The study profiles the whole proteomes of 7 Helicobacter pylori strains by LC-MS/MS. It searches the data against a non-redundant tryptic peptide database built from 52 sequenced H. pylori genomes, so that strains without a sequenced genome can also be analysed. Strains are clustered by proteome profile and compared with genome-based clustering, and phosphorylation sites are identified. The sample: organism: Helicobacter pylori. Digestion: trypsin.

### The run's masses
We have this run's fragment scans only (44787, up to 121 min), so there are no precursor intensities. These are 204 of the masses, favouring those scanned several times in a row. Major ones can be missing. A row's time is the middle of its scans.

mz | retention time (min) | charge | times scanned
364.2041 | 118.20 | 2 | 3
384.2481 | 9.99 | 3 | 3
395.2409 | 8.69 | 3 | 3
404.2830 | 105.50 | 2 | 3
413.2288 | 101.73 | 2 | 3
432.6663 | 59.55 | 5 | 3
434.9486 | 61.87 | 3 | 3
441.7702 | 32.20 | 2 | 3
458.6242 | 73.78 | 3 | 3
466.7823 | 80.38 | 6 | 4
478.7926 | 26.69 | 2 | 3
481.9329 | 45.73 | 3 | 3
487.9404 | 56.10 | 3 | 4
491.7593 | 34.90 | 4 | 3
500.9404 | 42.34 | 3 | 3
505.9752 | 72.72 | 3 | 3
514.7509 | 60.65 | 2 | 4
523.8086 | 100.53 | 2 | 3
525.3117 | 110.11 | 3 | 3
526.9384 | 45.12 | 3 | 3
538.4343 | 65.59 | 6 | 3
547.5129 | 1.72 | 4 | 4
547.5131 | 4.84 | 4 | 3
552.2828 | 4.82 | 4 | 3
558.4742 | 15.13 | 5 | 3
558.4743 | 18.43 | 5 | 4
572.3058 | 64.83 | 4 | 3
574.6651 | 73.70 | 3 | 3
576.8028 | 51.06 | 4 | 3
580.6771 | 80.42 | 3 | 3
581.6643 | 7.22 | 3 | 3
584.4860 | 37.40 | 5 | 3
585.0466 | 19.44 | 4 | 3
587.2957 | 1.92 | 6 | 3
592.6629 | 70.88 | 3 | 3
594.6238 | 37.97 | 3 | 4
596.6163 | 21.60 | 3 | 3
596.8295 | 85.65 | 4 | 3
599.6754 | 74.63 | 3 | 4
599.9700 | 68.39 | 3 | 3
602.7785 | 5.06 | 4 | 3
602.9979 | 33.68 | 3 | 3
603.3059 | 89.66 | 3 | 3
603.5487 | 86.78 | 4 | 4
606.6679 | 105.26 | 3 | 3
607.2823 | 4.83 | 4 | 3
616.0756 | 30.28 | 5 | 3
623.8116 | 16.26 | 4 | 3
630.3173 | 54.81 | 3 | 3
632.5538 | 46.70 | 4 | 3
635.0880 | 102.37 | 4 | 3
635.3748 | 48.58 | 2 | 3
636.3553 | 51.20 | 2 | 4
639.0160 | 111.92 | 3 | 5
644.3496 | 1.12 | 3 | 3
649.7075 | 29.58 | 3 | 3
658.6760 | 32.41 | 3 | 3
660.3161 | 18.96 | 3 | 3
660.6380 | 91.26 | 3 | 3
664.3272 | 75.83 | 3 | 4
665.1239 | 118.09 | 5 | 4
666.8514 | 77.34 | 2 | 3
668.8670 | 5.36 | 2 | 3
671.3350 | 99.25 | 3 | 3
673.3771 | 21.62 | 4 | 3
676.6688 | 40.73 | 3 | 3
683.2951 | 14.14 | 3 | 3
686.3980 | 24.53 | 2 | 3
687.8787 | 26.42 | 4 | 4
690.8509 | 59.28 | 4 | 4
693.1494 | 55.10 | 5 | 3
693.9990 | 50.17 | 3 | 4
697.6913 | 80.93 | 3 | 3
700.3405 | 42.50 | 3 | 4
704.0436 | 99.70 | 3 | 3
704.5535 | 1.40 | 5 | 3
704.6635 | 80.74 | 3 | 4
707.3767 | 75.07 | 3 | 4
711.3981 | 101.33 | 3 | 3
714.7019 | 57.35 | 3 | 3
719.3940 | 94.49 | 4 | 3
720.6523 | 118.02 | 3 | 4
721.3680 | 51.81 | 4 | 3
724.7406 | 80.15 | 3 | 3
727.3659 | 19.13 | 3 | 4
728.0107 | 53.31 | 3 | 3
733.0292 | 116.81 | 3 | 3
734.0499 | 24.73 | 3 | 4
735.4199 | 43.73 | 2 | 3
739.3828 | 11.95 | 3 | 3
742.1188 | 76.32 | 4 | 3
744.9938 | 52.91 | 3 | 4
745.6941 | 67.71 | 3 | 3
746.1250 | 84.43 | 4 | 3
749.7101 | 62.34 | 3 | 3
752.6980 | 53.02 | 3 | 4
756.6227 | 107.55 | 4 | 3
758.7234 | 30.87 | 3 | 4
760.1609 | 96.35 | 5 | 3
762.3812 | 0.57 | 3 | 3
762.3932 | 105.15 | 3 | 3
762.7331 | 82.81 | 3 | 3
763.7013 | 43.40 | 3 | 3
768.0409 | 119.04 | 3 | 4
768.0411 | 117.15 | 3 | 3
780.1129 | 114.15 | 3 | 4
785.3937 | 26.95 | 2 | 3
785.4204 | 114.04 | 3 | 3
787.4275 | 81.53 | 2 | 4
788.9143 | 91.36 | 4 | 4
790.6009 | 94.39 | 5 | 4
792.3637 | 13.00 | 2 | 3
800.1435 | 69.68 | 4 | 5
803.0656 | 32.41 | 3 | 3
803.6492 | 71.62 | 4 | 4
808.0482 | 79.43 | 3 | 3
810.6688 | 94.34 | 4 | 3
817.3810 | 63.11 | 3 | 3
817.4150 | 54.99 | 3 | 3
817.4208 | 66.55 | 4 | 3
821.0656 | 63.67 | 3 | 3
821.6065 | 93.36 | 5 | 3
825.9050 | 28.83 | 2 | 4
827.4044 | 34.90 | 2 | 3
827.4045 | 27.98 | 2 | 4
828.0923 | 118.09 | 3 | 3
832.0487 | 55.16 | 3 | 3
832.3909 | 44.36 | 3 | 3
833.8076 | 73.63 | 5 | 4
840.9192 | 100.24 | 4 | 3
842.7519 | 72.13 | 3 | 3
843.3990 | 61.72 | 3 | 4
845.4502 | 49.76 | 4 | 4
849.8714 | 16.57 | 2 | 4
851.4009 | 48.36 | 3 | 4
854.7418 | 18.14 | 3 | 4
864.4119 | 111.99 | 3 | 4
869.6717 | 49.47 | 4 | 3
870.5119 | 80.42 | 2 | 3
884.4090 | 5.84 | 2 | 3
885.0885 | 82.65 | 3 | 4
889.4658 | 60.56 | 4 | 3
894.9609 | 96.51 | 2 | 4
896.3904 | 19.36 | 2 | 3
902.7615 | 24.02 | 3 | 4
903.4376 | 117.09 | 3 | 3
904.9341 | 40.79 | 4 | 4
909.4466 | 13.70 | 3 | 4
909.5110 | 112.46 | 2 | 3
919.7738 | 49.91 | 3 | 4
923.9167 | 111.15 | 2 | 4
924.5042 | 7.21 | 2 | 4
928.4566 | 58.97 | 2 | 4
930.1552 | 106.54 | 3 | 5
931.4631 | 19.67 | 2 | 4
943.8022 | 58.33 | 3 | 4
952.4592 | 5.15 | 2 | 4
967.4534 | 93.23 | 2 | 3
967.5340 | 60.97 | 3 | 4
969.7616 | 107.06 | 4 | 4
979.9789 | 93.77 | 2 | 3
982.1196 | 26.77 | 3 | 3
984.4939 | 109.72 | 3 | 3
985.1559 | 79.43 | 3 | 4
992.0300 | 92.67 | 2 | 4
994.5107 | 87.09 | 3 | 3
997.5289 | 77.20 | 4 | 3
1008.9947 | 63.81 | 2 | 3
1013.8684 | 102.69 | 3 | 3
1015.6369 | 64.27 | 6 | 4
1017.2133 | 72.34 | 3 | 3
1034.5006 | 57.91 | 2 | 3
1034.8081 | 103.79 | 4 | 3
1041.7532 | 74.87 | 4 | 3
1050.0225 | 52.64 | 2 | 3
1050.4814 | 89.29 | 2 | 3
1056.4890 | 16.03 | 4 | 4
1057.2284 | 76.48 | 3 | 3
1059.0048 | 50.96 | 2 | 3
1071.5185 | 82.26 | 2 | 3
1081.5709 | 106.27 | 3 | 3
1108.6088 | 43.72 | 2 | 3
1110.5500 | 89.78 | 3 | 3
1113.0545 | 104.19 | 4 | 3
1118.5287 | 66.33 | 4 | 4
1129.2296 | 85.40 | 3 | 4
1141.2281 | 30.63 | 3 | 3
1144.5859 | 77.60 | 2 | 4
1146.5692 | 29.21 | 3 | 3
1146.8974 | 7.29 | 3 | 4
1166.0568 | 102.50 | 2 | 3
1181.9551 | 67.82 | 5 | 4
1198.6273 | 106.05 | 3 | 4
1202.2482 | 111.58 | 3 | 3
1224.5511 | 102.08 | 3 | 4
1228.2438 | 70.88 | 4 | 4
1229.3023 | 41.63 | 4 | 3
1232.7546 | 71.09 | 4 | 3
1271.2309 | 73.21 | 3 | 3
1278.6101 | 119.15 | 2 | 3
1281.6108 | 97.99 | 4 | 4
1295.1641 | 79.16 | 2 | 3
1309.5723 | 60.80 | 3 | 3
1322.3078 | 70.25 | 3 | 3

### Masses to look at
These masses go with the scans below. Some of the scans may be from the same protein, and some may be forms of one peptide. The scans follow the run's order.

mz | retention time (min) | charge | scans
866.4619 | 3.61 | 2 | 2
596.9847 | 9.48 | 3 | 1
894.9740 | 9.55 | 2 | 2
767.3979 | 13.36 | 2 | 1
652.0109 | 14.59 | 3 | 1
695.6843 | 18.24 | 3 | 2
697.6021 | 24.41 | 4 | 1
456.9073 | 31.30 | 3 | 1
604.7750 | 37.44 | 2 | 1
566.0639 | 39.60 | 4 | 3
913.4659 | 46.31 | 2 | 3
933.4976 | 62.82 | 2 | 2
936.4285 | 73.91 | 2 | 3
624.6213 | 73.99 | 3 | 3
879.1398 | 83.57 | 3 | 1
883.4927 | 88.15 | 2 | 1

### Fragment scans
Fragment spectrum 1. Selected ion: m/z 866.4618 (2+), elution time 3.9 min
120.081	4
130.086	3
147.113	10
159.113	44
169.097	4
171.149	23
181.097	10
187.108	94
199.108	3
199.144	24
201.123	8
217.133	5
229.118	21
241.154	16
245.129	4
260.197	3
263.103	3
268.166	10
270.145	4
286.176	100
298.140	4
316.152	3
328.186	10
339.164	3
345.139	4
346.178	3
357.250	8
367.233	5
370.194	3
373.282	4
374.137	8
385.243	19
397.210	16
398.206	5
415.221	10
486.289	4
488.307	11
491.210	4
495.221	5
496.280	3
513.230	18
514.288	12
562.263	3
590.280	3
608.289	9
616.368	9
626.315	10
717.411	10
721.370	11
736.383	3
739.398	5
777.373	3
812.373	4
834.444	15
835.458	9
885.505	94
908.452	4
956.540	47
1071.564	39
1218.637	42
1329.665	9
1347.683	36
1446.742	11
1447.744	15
Top candidate: SVVVEFDAPATQDLIK
Reliability: 99%
Other possibilities: none
From: COP-associated protein (BB413_02450, A0A083YE21)
Labelled peaks:
  147.113 y1
  260.197 y2
  373.282 y3
  488.307 y4
  616.368 y5
  717.411 y6
  885.505 y8
  956.540 y9
  1071.564 y10
  1218.637 y11
  1347.683 y12
  1446.742 y13
  187.108 b2
  286.176 b3
  385.243 b4
  514.288 b5
  130.086 y1-NH3
  1329.665 y12-H2O
  169.097 b2-H2O
  268.166 b3-H2O
  367.233 b4-H2O
  496.280 b5-H2O
  159.113 a2
  357.250 a4
  486.289 a5
  171.149 int. VV-CO
  199.144 int. VV
  201.123 int. VE-CO
  229.118 int. VE
  263.103 int. FD
  270.145 int. PAT
  328.186 int. VVE
  345.139 int. TQD
  398.206 int. PATQ
  491.210 int. VEFD
  513.230 int. PATQD
  626.315 int. PATQDL
  120.081 immonium F
  1447.744 y13+i

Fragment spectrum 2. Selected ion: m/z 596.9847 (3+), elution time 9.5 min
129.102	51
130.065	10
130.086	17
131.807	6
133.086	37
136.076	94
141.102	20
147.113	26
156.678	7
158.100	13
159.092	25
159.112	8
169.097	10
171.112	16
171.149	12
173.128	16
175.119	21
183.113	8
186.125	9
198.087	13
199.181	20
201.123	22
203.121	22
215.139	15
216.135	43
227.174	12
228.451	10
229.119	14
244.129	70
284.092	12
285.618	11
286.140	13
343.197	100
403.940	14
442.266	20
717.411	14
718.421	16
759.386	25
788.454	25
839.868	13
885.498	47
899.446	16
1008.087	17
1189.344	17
Top candidate: (+57.02)-SVVVEFDAPATQDLIK
Reliability: 40%
Other possibilities: something else, probability 60%
From: COP-associated protein (BB413_02450, A0A083YE21), if the peptide is right
Labelled peaks:
  147.113 y1
  717.411 y6
  788.454 y7
  885.498 y8
  244.129 b2
  343.197 b3
  442.266 b4
  129.102 y1-H2O
  130.086 y1-NH3
  216.135 a2

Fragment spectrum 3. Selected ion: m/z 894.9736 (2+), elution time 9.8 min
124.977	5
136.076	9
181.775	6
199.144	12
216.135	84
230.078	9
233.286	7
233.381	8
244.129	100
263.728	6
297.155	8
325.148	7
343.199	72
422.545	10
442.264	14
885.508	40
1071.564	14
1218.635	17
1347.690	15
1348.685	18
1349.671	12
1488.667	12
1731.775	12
Top candidate: (+57.02)-SVVVEFDAPATQDLIK
Reliability: 35%
Other possibilities: something else, probability 65%
From: COP-associated protein (BB413_02450, A0A083YE21), if the peptide is right
Labelled peaks:
  885.508 y8
  1071.564 y10
  1218.635 y11
  1347.690 y12
  244.129 b2
  343.199 b3
  442.264 b4
  216.135 a2
  199.144 int. VV
  1348.685 y12+i
  1349.671 y12+2i

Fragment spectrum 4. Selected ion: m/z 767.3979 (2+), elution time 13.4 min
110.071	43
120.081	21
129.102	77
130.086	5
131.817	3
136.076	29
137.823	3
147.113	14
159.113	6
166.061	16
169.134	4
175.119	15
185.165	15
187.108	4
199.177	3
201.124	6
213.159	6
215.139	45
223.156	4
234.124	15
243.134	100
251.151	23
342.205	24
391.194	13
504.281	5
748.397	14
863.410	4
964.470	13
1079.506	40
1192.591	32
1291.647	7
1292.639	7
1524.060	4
Top candidate: LEVLDTDMIISER
Reliability: 99%
Other possibilities: none
From: Shikimate kinase (aroK, P56073)
Labelled peaks:
  175.119 y1
  391.194 y3
  504.281 y4
  748.397 y6
  863.410 y7
  964.470 y8
  1079.506 y9
  1192.591 y10
  1291.647 y11
  243.134 b2
  342.205 b3
  215.139 a2
  185.165 int. VL-CO
  201.124 int. IS
  213.159 int. VL
  1292.639 y11+i

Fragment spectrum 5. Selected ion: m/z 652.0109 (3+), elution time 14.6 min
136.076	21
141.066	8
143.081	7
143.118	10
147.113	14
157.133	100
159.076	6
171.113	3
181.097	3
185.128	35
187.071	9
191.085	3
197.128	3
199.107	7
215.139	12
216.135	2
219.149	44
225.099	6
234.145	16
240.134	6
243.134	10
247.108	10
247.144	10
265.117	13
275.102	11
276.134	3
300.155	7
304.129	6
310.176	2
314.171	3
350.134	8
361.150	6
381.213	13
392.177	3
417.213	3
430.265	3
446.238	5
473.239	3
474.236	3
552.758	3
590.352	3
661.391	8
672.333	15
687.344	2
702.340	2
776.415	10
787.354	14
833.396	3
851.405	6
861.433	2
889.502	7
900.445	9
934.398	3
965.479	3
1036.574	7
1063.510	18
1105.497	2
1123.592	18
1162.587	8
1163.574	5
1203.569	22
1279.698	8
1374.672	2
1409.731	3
Top candidate: FVGEIEGVSFIDASVEKK
Reliability: 99%
Other possibilities: none
From: COP-associated protein (BB413_02450, A0A083YE21)
Labelled peaks:
  147.113 y1
  590.352 y5
  661.391 y6
  776.415 y7
  889.502 y8
  1036.574 y9
  1123.592 y10
  1279.698 y12
  247.144 b2
  900.445 b9-H2O
  219.149 a2
  300.155 int. GEI

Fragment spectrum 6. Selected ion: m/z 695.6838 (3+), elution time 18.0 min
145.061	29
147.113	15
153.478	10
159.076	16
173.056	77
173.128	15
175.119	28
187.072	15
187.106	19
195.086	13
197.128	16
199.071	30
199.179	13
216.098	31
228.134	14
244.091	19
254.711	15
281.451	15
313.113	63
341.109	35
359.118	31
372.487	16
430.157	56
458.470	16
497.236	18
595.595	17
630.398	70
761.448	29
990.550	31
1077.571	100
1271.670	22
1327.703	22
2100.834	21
Top candidate: N(+0.98)GADALISAGHSGATMGLATLR
Reliability: 90%
Other possibilities: none
From: Phosphate acyltransferase (plsX, O24993)
Labelled peaks:
  175.119 y1
  630.398 y6
  761.448 y7
  990.550 y10
  1077.571 y11
  1271.670 y13
  173.056 b2
  244.091 b3
  359.118 b4
  430.157 b5
  341.109 b4-H2O
  145.061 a2
  216.098 a3
  159.076 int. SA
  187.072 int. AD
  195.086 int. GH

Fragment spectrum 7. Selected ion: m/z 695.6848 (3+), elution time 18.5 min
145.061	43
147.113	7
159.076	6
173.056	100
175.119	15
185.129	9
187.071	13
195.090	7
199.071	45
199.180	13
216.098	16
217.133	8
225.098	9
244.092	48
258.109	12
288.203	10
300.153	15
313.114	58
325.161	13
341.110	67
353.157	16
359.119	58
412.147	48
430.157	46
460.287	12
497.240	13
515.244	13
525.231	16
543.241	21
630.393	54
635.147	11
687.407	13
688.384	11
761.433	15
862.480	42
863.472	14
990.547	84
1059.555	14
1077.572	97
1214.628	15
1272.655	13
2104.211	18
The same precursor as scan 6. Shared peaks include scan 6's b3, b4, b5, y1, y6, y7, y10 and y11.
Top candidate: N(+0.98)GADALISAGHSGATMGLATLR
Reliability: 99%
Other possibilities: none
From: Phosphate acyltransferase (plsX, O24993)
Labelled peaks:
  175.119 y1
  288.203 y2
  460.287 y4
  630.393 y6
  761.433 y7
  862.480 y8
  990.547 y10
  1077.572 y11
  1214.628 y12
  173.056 b2
  244.092 b3
  359.119 b4
  430.157 b5
  543.241 b6
  1059.555 y11-H2O
  341.110 b4-H2O
  412.147 b5-H2O
  525.231 b6-H2O
  145.061 a2
  216.098 a3
  515.244 a6
  159.076 int. SA
  185.129 int. AL
  187.071 int. AD
  195.090 int. GH
  225.098 int. HS
  258.109 int. ADA
  300.153 int. DAL
  353.157 int. SAGH
  863.472 y8+i

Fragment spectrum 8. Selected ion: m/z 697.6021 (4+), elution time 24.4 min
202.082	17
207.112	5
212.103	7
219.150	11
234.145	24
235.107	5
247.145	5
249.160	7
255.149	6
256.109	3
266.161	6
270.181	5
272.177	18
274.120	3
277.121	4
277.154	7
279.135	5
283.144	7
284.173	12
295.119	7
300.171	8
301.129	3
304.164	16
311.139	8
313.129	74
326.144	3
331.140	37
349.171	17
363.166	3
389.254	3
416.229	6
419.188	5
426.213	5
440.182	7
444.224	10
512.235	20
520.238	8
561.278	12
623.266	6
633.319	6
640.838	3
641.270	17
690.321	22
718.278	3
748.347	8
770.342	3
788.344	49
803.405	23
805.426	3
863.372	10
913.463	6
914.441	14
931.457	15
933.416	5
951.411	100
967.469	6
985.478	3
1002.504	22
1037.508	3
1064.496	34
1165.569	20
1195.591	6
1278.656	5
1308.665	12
Top candidate: NSPNNALLHYNTGLIYAQLENYHK
Reliability: 90%
Other possibilities: none
From: Tetratricopeptide repeat protein (HPATCC43504_00052, A0AAD1D9I2)
Labelled peaks:
  284.173 y2
  561.278 y4
  690.321 y5
  803.405 y6
  931.457 y7
  1002.504 y8
  1165.569 y9
  1278.656 y10
  202.082 b2
  266.161 y2-H2O
  913.463 y7-H2O
  914.441 y7-NH3
  985.478 y8-NH3
  326.144 int. PNN
  363.166 int. YAQ
  520.238 int. LENY
Likely co-fragmented peptide: GSWLYFEYDSK [z=2] - y2 234.145, b3 331.140, y3 349.171, b4 444.224, y4 512.235, y5 641.270, y6 788.344, y7 951.411, y8 1064.496

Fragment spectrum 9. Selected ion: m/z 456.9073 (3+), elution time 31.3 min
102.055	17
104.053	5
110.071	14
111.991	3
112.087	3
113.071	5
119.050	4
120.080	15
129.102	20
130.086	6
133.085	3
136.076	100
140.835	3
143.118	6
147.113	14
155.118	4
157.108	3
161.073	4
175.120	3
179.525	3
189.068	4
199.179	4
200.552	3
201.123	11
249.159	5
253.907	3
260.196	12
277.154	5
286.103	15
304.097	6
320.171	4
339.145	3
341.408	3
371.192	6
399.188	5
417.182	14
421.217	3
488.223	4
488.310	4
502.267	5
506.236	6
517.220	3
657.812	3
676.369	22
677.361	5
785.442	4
Top candidate: ESSIYLGMDILK
Reliability: 90%
Other possibilities: none
From: Phosphate acyltransferase (plsX, O24993)
Labelled peaks:
  147.113 y1
  260.196 y2
  488.310 y4
  676.369 y6
  129.102 y1-H2O
  130.086 y1-NH3
  286.103 b3-H2O
  399.188 b4-H2O
  102.055 a1
  161.073 int. GM-CO
  189.068 int. GM
  201.123 int. SI
  249.159 int. IY-CO
  277.154 int. IY
  304.097 int. GMD
  417.182 int. LGMD
  104.053 immonium M
  136.076 immonium Y

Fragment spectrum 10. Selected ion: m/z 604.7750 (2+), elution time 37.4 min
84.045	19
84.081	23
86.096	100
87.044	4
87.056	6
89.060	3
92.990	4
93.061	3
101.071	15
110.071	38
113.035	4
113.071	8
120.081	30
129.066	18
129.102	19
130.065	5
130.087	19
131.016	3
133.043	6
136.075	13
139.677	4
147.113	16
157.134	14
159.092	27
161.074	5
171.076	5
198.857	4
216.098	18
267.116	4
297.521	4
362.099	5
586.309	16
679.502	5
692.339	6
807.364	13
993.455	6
Top candidate: TNWDMDWLK
Reliability: 90%
Other possibilities: none
From: Tetratricopeptide repeat protein (HPATCC43504_00052, A0AAD1D9I2)
Labelled peaks:
  147.113 y1
  692.339 y5
  807.364 y6
  993.455 y7
  216.098 b2
  129.102 y1-H2O
  130.087 y1-NH3
  362.099 int. DMD
  84.081 immonium K-NH3
  86.096 immonium L/I
  87.056 immonium N
  159.092 immonium W

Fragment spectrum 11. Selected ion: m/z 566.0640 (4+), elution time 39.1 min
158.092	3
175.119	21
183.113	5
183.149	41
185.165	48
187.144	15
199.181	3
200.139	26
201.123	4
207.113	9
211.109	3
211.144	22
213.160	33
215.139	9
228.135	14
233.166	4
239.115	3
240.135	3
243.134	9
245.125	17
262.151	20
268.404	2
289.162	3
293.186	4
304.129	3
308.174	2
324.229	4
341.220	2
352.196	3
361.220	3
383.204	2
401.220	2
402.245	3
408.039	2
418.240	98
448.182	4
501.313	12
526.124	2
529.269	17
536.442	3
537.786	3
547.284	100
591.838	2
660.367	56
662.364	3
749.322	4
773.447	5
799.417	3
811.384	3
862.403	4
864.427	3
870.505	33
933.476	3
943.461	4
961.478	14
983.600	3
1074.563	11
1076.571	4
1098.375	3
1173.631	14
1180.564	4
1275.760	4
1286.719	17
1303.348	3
Top candidate: IVIDLMGADH(+57.02)GVLPIIEGVSR
Reliability: 25%
Other possibilities: IVIDLM(+57.02)GADHGVLPIIEGVSR, probability 20%; (+57.02)-IVIDLMGADHGVLPIIEGVSR, probability 10%; IVID(+57.02)LMGADHGVLPIIEGVSR, probability 5%; something else, probability 40%
The doubt is over which residue is modified.
From: a variant or close relative of Phosphate acyltransferase (plsX, O24993), if the peptide is right
Labelled peaks, assuming the first:
  175.119 y1
  262.151 y2
  361.220 y3
  418.240 y4
  547.284 y5
  660.367 y6
  773.447 y7
  870.505 y8
  537.786 y20^4
  213.160 b2
  158.092 y1-NH3
  245.125 y2-NH3
  529.269 y5-H2O
  185.165 a2
  183.149 int. LP-CO
  211.144 int. LP
  215.139 int. IE-CO
  243.134 int. IE
  324.229 int. LPI

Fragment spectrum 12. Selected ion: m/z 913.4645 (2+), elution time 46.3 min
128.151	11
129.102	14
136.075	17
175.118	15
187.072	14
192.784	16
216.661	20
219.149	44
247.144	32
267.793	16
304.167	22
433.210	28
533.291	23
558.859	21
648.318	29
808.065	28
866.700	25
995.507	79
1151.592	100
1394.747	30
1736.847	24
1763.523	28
Compared with scan 5, the neutral mass is about 128.10 Da lighter. Recurring here: scan 5's b2. Shifted by that mass: scan 5's y6 to 533.291 (y5 here), y7 to 648.318 (y6 here), y10 to 995.507 (y9 here), y12 to 1151.592 (y11 here).
Top candidate: FVGEIEGVSFIDASVEK
Reliability: 90%
Other possibilities: none
From: COP-associated protein (BB413_02450, A0A083YE21)
Labelled peaks:
  533.291 y5
  648.318 y6
  995.507 y9
  1151.592 y11
  247.144 b2
  304.167 b3
  433.210 b4
  129.102 y1-H2O
  219.149 a2
  187.072 int. GE

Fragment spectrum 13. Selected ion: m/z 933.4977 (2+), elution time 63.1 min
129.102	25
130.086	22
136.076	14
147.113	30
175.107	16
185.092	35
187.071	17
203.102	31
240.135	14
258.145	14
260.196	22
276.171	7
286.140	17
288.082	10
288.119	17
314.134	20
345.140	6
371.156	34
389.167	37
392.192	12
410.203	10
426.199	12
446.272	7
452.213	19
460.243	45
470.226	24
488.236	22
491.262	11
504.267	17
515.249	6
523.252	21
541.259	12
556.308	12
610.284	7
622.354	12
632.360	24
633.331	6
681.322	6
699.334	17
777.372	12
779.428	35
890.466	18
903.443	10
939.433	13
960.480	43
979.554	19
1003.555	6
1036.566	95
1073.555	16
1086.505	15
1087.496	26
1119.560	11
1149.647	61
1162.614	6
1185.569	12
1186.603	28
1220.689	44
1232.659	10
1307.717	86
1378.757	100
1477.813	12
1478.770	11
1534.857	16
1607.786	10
Top candidate: TTEGVASAIGSIFKDEIK
Reliability: 99%
Other possibilities: none
From: Phosphate acyltransferase (plsX, O24993)
Labelled peaks:
  147.113 y1
  260.196 y2
  504.267 y4
  632.360 y5
  779.428 y6
  979.554 y8
  1036.566 y9
  1149.647 y10
  1220.689 y11
  1307.717 y12
  1378.757 y13
  1477.813 y14
  1534.857 y15
  203.102 b2
  389.167 b4
  488.236 b5
  129.102 y1-H2O
  130.086 y1-NH3
  185.092 b2-H2O
  314.134 b3-H2O
  371.156 b4-H2O
  470.226 b5-H2O
  541.259 b6-H2O
  699.334 b8-H2O
  175.107 a2
  460.243 a5
  187.071 int. EG
  240.135 int. VAS-H2O
  258.145 int. VAS
  276.171 int. FK
  286.140 int. EGV
  288.119 int. TEG

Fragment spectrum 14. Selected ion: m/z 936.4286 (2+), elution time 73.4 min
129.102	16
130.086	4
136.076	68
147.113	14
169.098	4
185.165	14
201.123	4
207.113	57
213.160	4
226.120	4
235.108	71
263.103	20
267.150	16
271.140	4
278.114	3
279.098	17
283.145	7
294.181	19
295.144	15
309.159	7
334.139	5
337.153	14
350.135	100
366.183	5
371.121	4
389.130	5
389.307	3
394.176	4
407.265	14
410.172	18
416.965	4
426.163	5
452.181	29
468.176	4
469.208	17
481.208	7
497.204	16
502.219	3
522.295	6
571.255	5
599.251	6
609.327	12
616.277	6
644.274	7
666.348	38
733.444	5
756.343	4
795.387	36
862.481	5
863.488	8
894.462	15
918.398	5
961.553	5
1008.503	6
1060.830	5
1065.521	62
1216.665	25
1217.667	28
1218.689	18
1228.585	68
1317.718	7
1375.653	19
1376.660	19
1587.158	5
Top candidate: AYDFFYGNVEGSDIFK
Reliability: 99%
Other possibilities: none
From: Phosphate acyltransferase (plsX, O24993)
Labelled peaks:
  147.113 y1
  294.181 y2
  407.265 y3
  522.295 y4
  609.327 y5
  666.348 y6
  795.387 y7
  894.462 y8
  1008.503 y9
  1065.521 y10
  1228.585 y11
  1375.653 y12
  235.108 b2
  350.135 b3
  497.204 b4
  644.274 b5
  129.102 y1-H2O
  130.086 y1-NH3
  207.113 a2
  469.208 a4
  616.277 a5
  263.103 int. DF
  267.150 int. FF-CO
  271.140 int. GNV
  279.098 int. YD
  295.144 int. FF
  389.130 int. EGSD
  410.172 int. DFF
  426.163 int. YDF
  136.076 immonium Y
  1376.660 y12+i
Likely co-fragmented peptide: LVITNLHAGLGANNVTPASVEIIFNAR [z=3] - b2 213.160, y6 733.444, y7 862.481, y8 961.553, y11 1216.665, y12 1317.718

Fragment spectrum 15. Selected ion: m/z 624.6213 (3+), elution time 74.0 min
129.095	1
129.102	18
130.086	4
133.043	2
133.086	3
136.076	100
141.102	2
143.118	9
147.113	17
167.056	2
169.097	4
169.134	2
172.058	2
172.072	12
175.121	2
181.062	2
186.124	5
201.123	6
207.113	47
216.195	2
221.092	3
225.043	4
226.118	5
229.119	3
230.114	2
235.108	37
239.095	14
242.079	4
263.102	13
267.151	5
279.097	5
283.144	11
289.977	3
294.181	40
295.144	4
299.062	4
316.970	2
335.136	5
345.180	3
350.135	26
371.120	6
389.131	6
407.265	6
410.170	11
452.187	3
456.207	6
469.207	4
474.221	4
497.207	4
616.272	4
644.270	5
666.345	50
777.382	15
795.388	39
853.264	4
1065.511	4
The same neutral mass as scan 14, at another charge. The peaks in common include scan 14's b4, b5, y1, y2, y3, y6, y7 and y10.
Top candidate: AYDFFYGNVEGSDIFK
Reliability: 99%
Other possibilities: none
From: Phosphate acyltransferase (plsX, O24993)
Labelled peaks:
  147.113 y1
  294.181 y2
  407.265 y3
  666.345 y6
  795.388 y7
  1065.511 y10
  235.108 b2
  350.135 b3
  497.207 b4
  644.270 b5
  129.102 y1-H2O
  130.086 y1-NH3
  777.382 y7-H2O
  207.113 a2
  469.207 a4
  616.272 a5
  172.072 int. GN
  201.123 int. VE-CO
  221.092 int. YG
  229.119 int. VE
  263.102 int. DF
  267.151 int. FF-CO
  279.097 int. YD
  295.144 int. FF
  335.136 int. YGN
  389.131 int. EGSD
  410.170 int. DFF
  136.076 immonium Y

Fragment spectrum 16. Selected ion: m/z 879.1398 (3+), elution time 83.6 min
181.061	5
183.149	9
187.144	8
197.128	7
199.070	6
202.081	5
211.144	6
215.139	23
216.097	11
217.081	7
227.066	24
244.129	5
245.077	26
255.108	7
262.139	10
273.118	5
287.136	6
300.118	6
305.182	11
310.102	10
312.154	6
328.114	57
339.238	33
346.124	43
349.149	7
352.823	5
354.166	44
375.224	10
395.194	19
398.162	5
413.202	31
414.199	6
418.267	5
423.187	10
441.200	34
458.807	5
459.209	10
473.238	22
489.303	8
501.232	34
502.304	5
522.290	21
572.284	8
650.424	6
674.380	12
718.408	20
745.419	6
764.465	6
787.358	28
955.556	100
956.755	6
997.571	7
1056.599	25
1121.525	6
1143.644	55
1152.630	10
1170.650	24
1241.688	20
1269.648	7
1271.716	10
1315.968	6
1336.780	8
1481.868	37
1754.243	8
Top candidate: EDTLLANSFYPIKPTINPVFLDK
Reliability: 99%
Other possibilities: none
From: Tetratricopeptide repeat protein (HPATCC43504_00052, A0AAD1D9I2)
Labelled peaks:
  262.139 y2
  375.224 y3
  522.290 y4
  718.408 y6
  1143.644 y10
  1271.716 y11
  1481.868 y13
  245.077 b2
  346.124 b3
  459.209 b4
  572.284 b5
  244.129 y2-H2O
  227.066 b2-H2O
  328.114 b3-H2O
  441.200 b4-H2O
  217.081 a2
  255.108 int. ANS-H2O
  273.118 int. ANS
  339.238 int. PIK
  349.149 int. NSF
  502.304 int. YPIK
  650.424 int. PIKPTI

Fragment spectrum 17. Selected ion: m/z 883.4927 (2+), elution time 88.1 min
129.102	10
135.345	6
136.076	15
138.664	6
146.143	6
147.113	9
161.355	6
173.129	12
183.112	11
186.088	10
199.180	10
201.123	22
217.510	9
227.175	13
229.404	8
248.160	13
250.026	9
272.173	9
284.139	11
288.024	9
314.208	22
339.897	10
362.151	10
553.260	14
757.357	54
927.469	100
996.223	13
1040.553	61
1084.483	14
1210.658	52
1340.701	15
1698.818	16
Top candidate: TVLLEGILGIANGENPR
Reliability: 90%
Other possibilities: none
From: Motility protein A (motA, P65410)
Labelled peaks:
  272.173 y2
  757.357 y7
  927.469 y9
  1040.553 y10
  1210.658 y12
  201.123 b2
  314.208 b3
  183.112 b2-H2O
  173.129 a2
  186.088 int. AN
  199.180 int. LL-CO
  227.175 int. LL

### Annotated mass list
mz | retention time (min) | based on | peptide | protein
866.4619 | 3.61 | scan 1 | SVVVEFDAPATQDLIK | COP-associated protein (A0A083YE21)
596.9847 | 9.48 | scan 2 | (+57.02)-SVVVEFDAPATQDLIK (only a guess) | COP-associated protein (A0A083YE21), if the peptide is right
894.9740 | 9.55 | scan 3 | (+57.02)-SVVVEFDAPATQDLIK (only a guess) | COP-associated protein (A0A083YE21), if the peptide is right
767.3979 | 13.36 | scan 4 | LEVLDTDMIISER | aroK
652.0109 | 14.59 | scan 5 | FVGEIEGVSFIDASVEKK | COP-associated protein (A0A083YE21)
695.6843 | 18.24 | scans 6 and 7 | N(+0.98)GADALISAGHSGATMGLATLR | plsX
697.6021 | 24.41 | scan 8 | NSPNNALLHYNTGLIYAQLENYHK | Tetratricopeptide repeat protein (A0AAD1D9I2)
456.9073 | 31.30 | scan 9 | ESSIYLGMDILK | plsX
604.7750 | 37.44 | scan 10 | TNWDMDWLK | Tetratricopeptide repeat protein (A0AAD1D9I2)
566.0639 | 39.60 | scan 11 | IVIDLMGADH(+57.02)GVLPIIEGVSR (only a guess) | a variant or close relative of plsX, if the peptide is right
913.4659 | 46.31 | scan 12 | FVGEIEGVSFIDASVEK | COP-associated protein (A0A083YE21)
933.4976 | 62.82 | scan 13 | TTEGVASAIGSIFKDEIK | plsX
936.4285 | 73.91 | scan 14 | AYDFFYGNVEGSDIFK | plsX
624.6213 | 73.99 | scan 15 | AYDFFYGNVEGSDIFK | plsX
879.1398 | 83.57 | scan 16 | EDTLLANSFYPIKPTINPVFLDK | Tetratricopeptide repeat protein (A0AAD1D9I2)
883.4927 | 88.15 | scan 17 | TVLLEGILGIANGENPR | motA

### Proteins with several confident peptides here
- Scans 1, 5 and 12: 3 peptides of COP-associated protein (BB413_02450, A0A083YE21). These scans cover residues 22-55 of its 66 residues. Scans 2 and 3 may belong here too.
- Scans 6, 7, 9, 13, 14 and 15: 4 peptides of Phosphate acyltransferase (plsX, O24993). These scans cover residues 76-109, 196-211 and 230-247 of its 337 residues. Scan 11 may belong here too.
- Scans 8, 10 and 16: 3 peptides of Tetratricopeptide repeat protein (HPATCC43504_00052, A0AAD1D9I2). These scans cover residues 373-395, 497-520 and 589-597 of its 844 residues.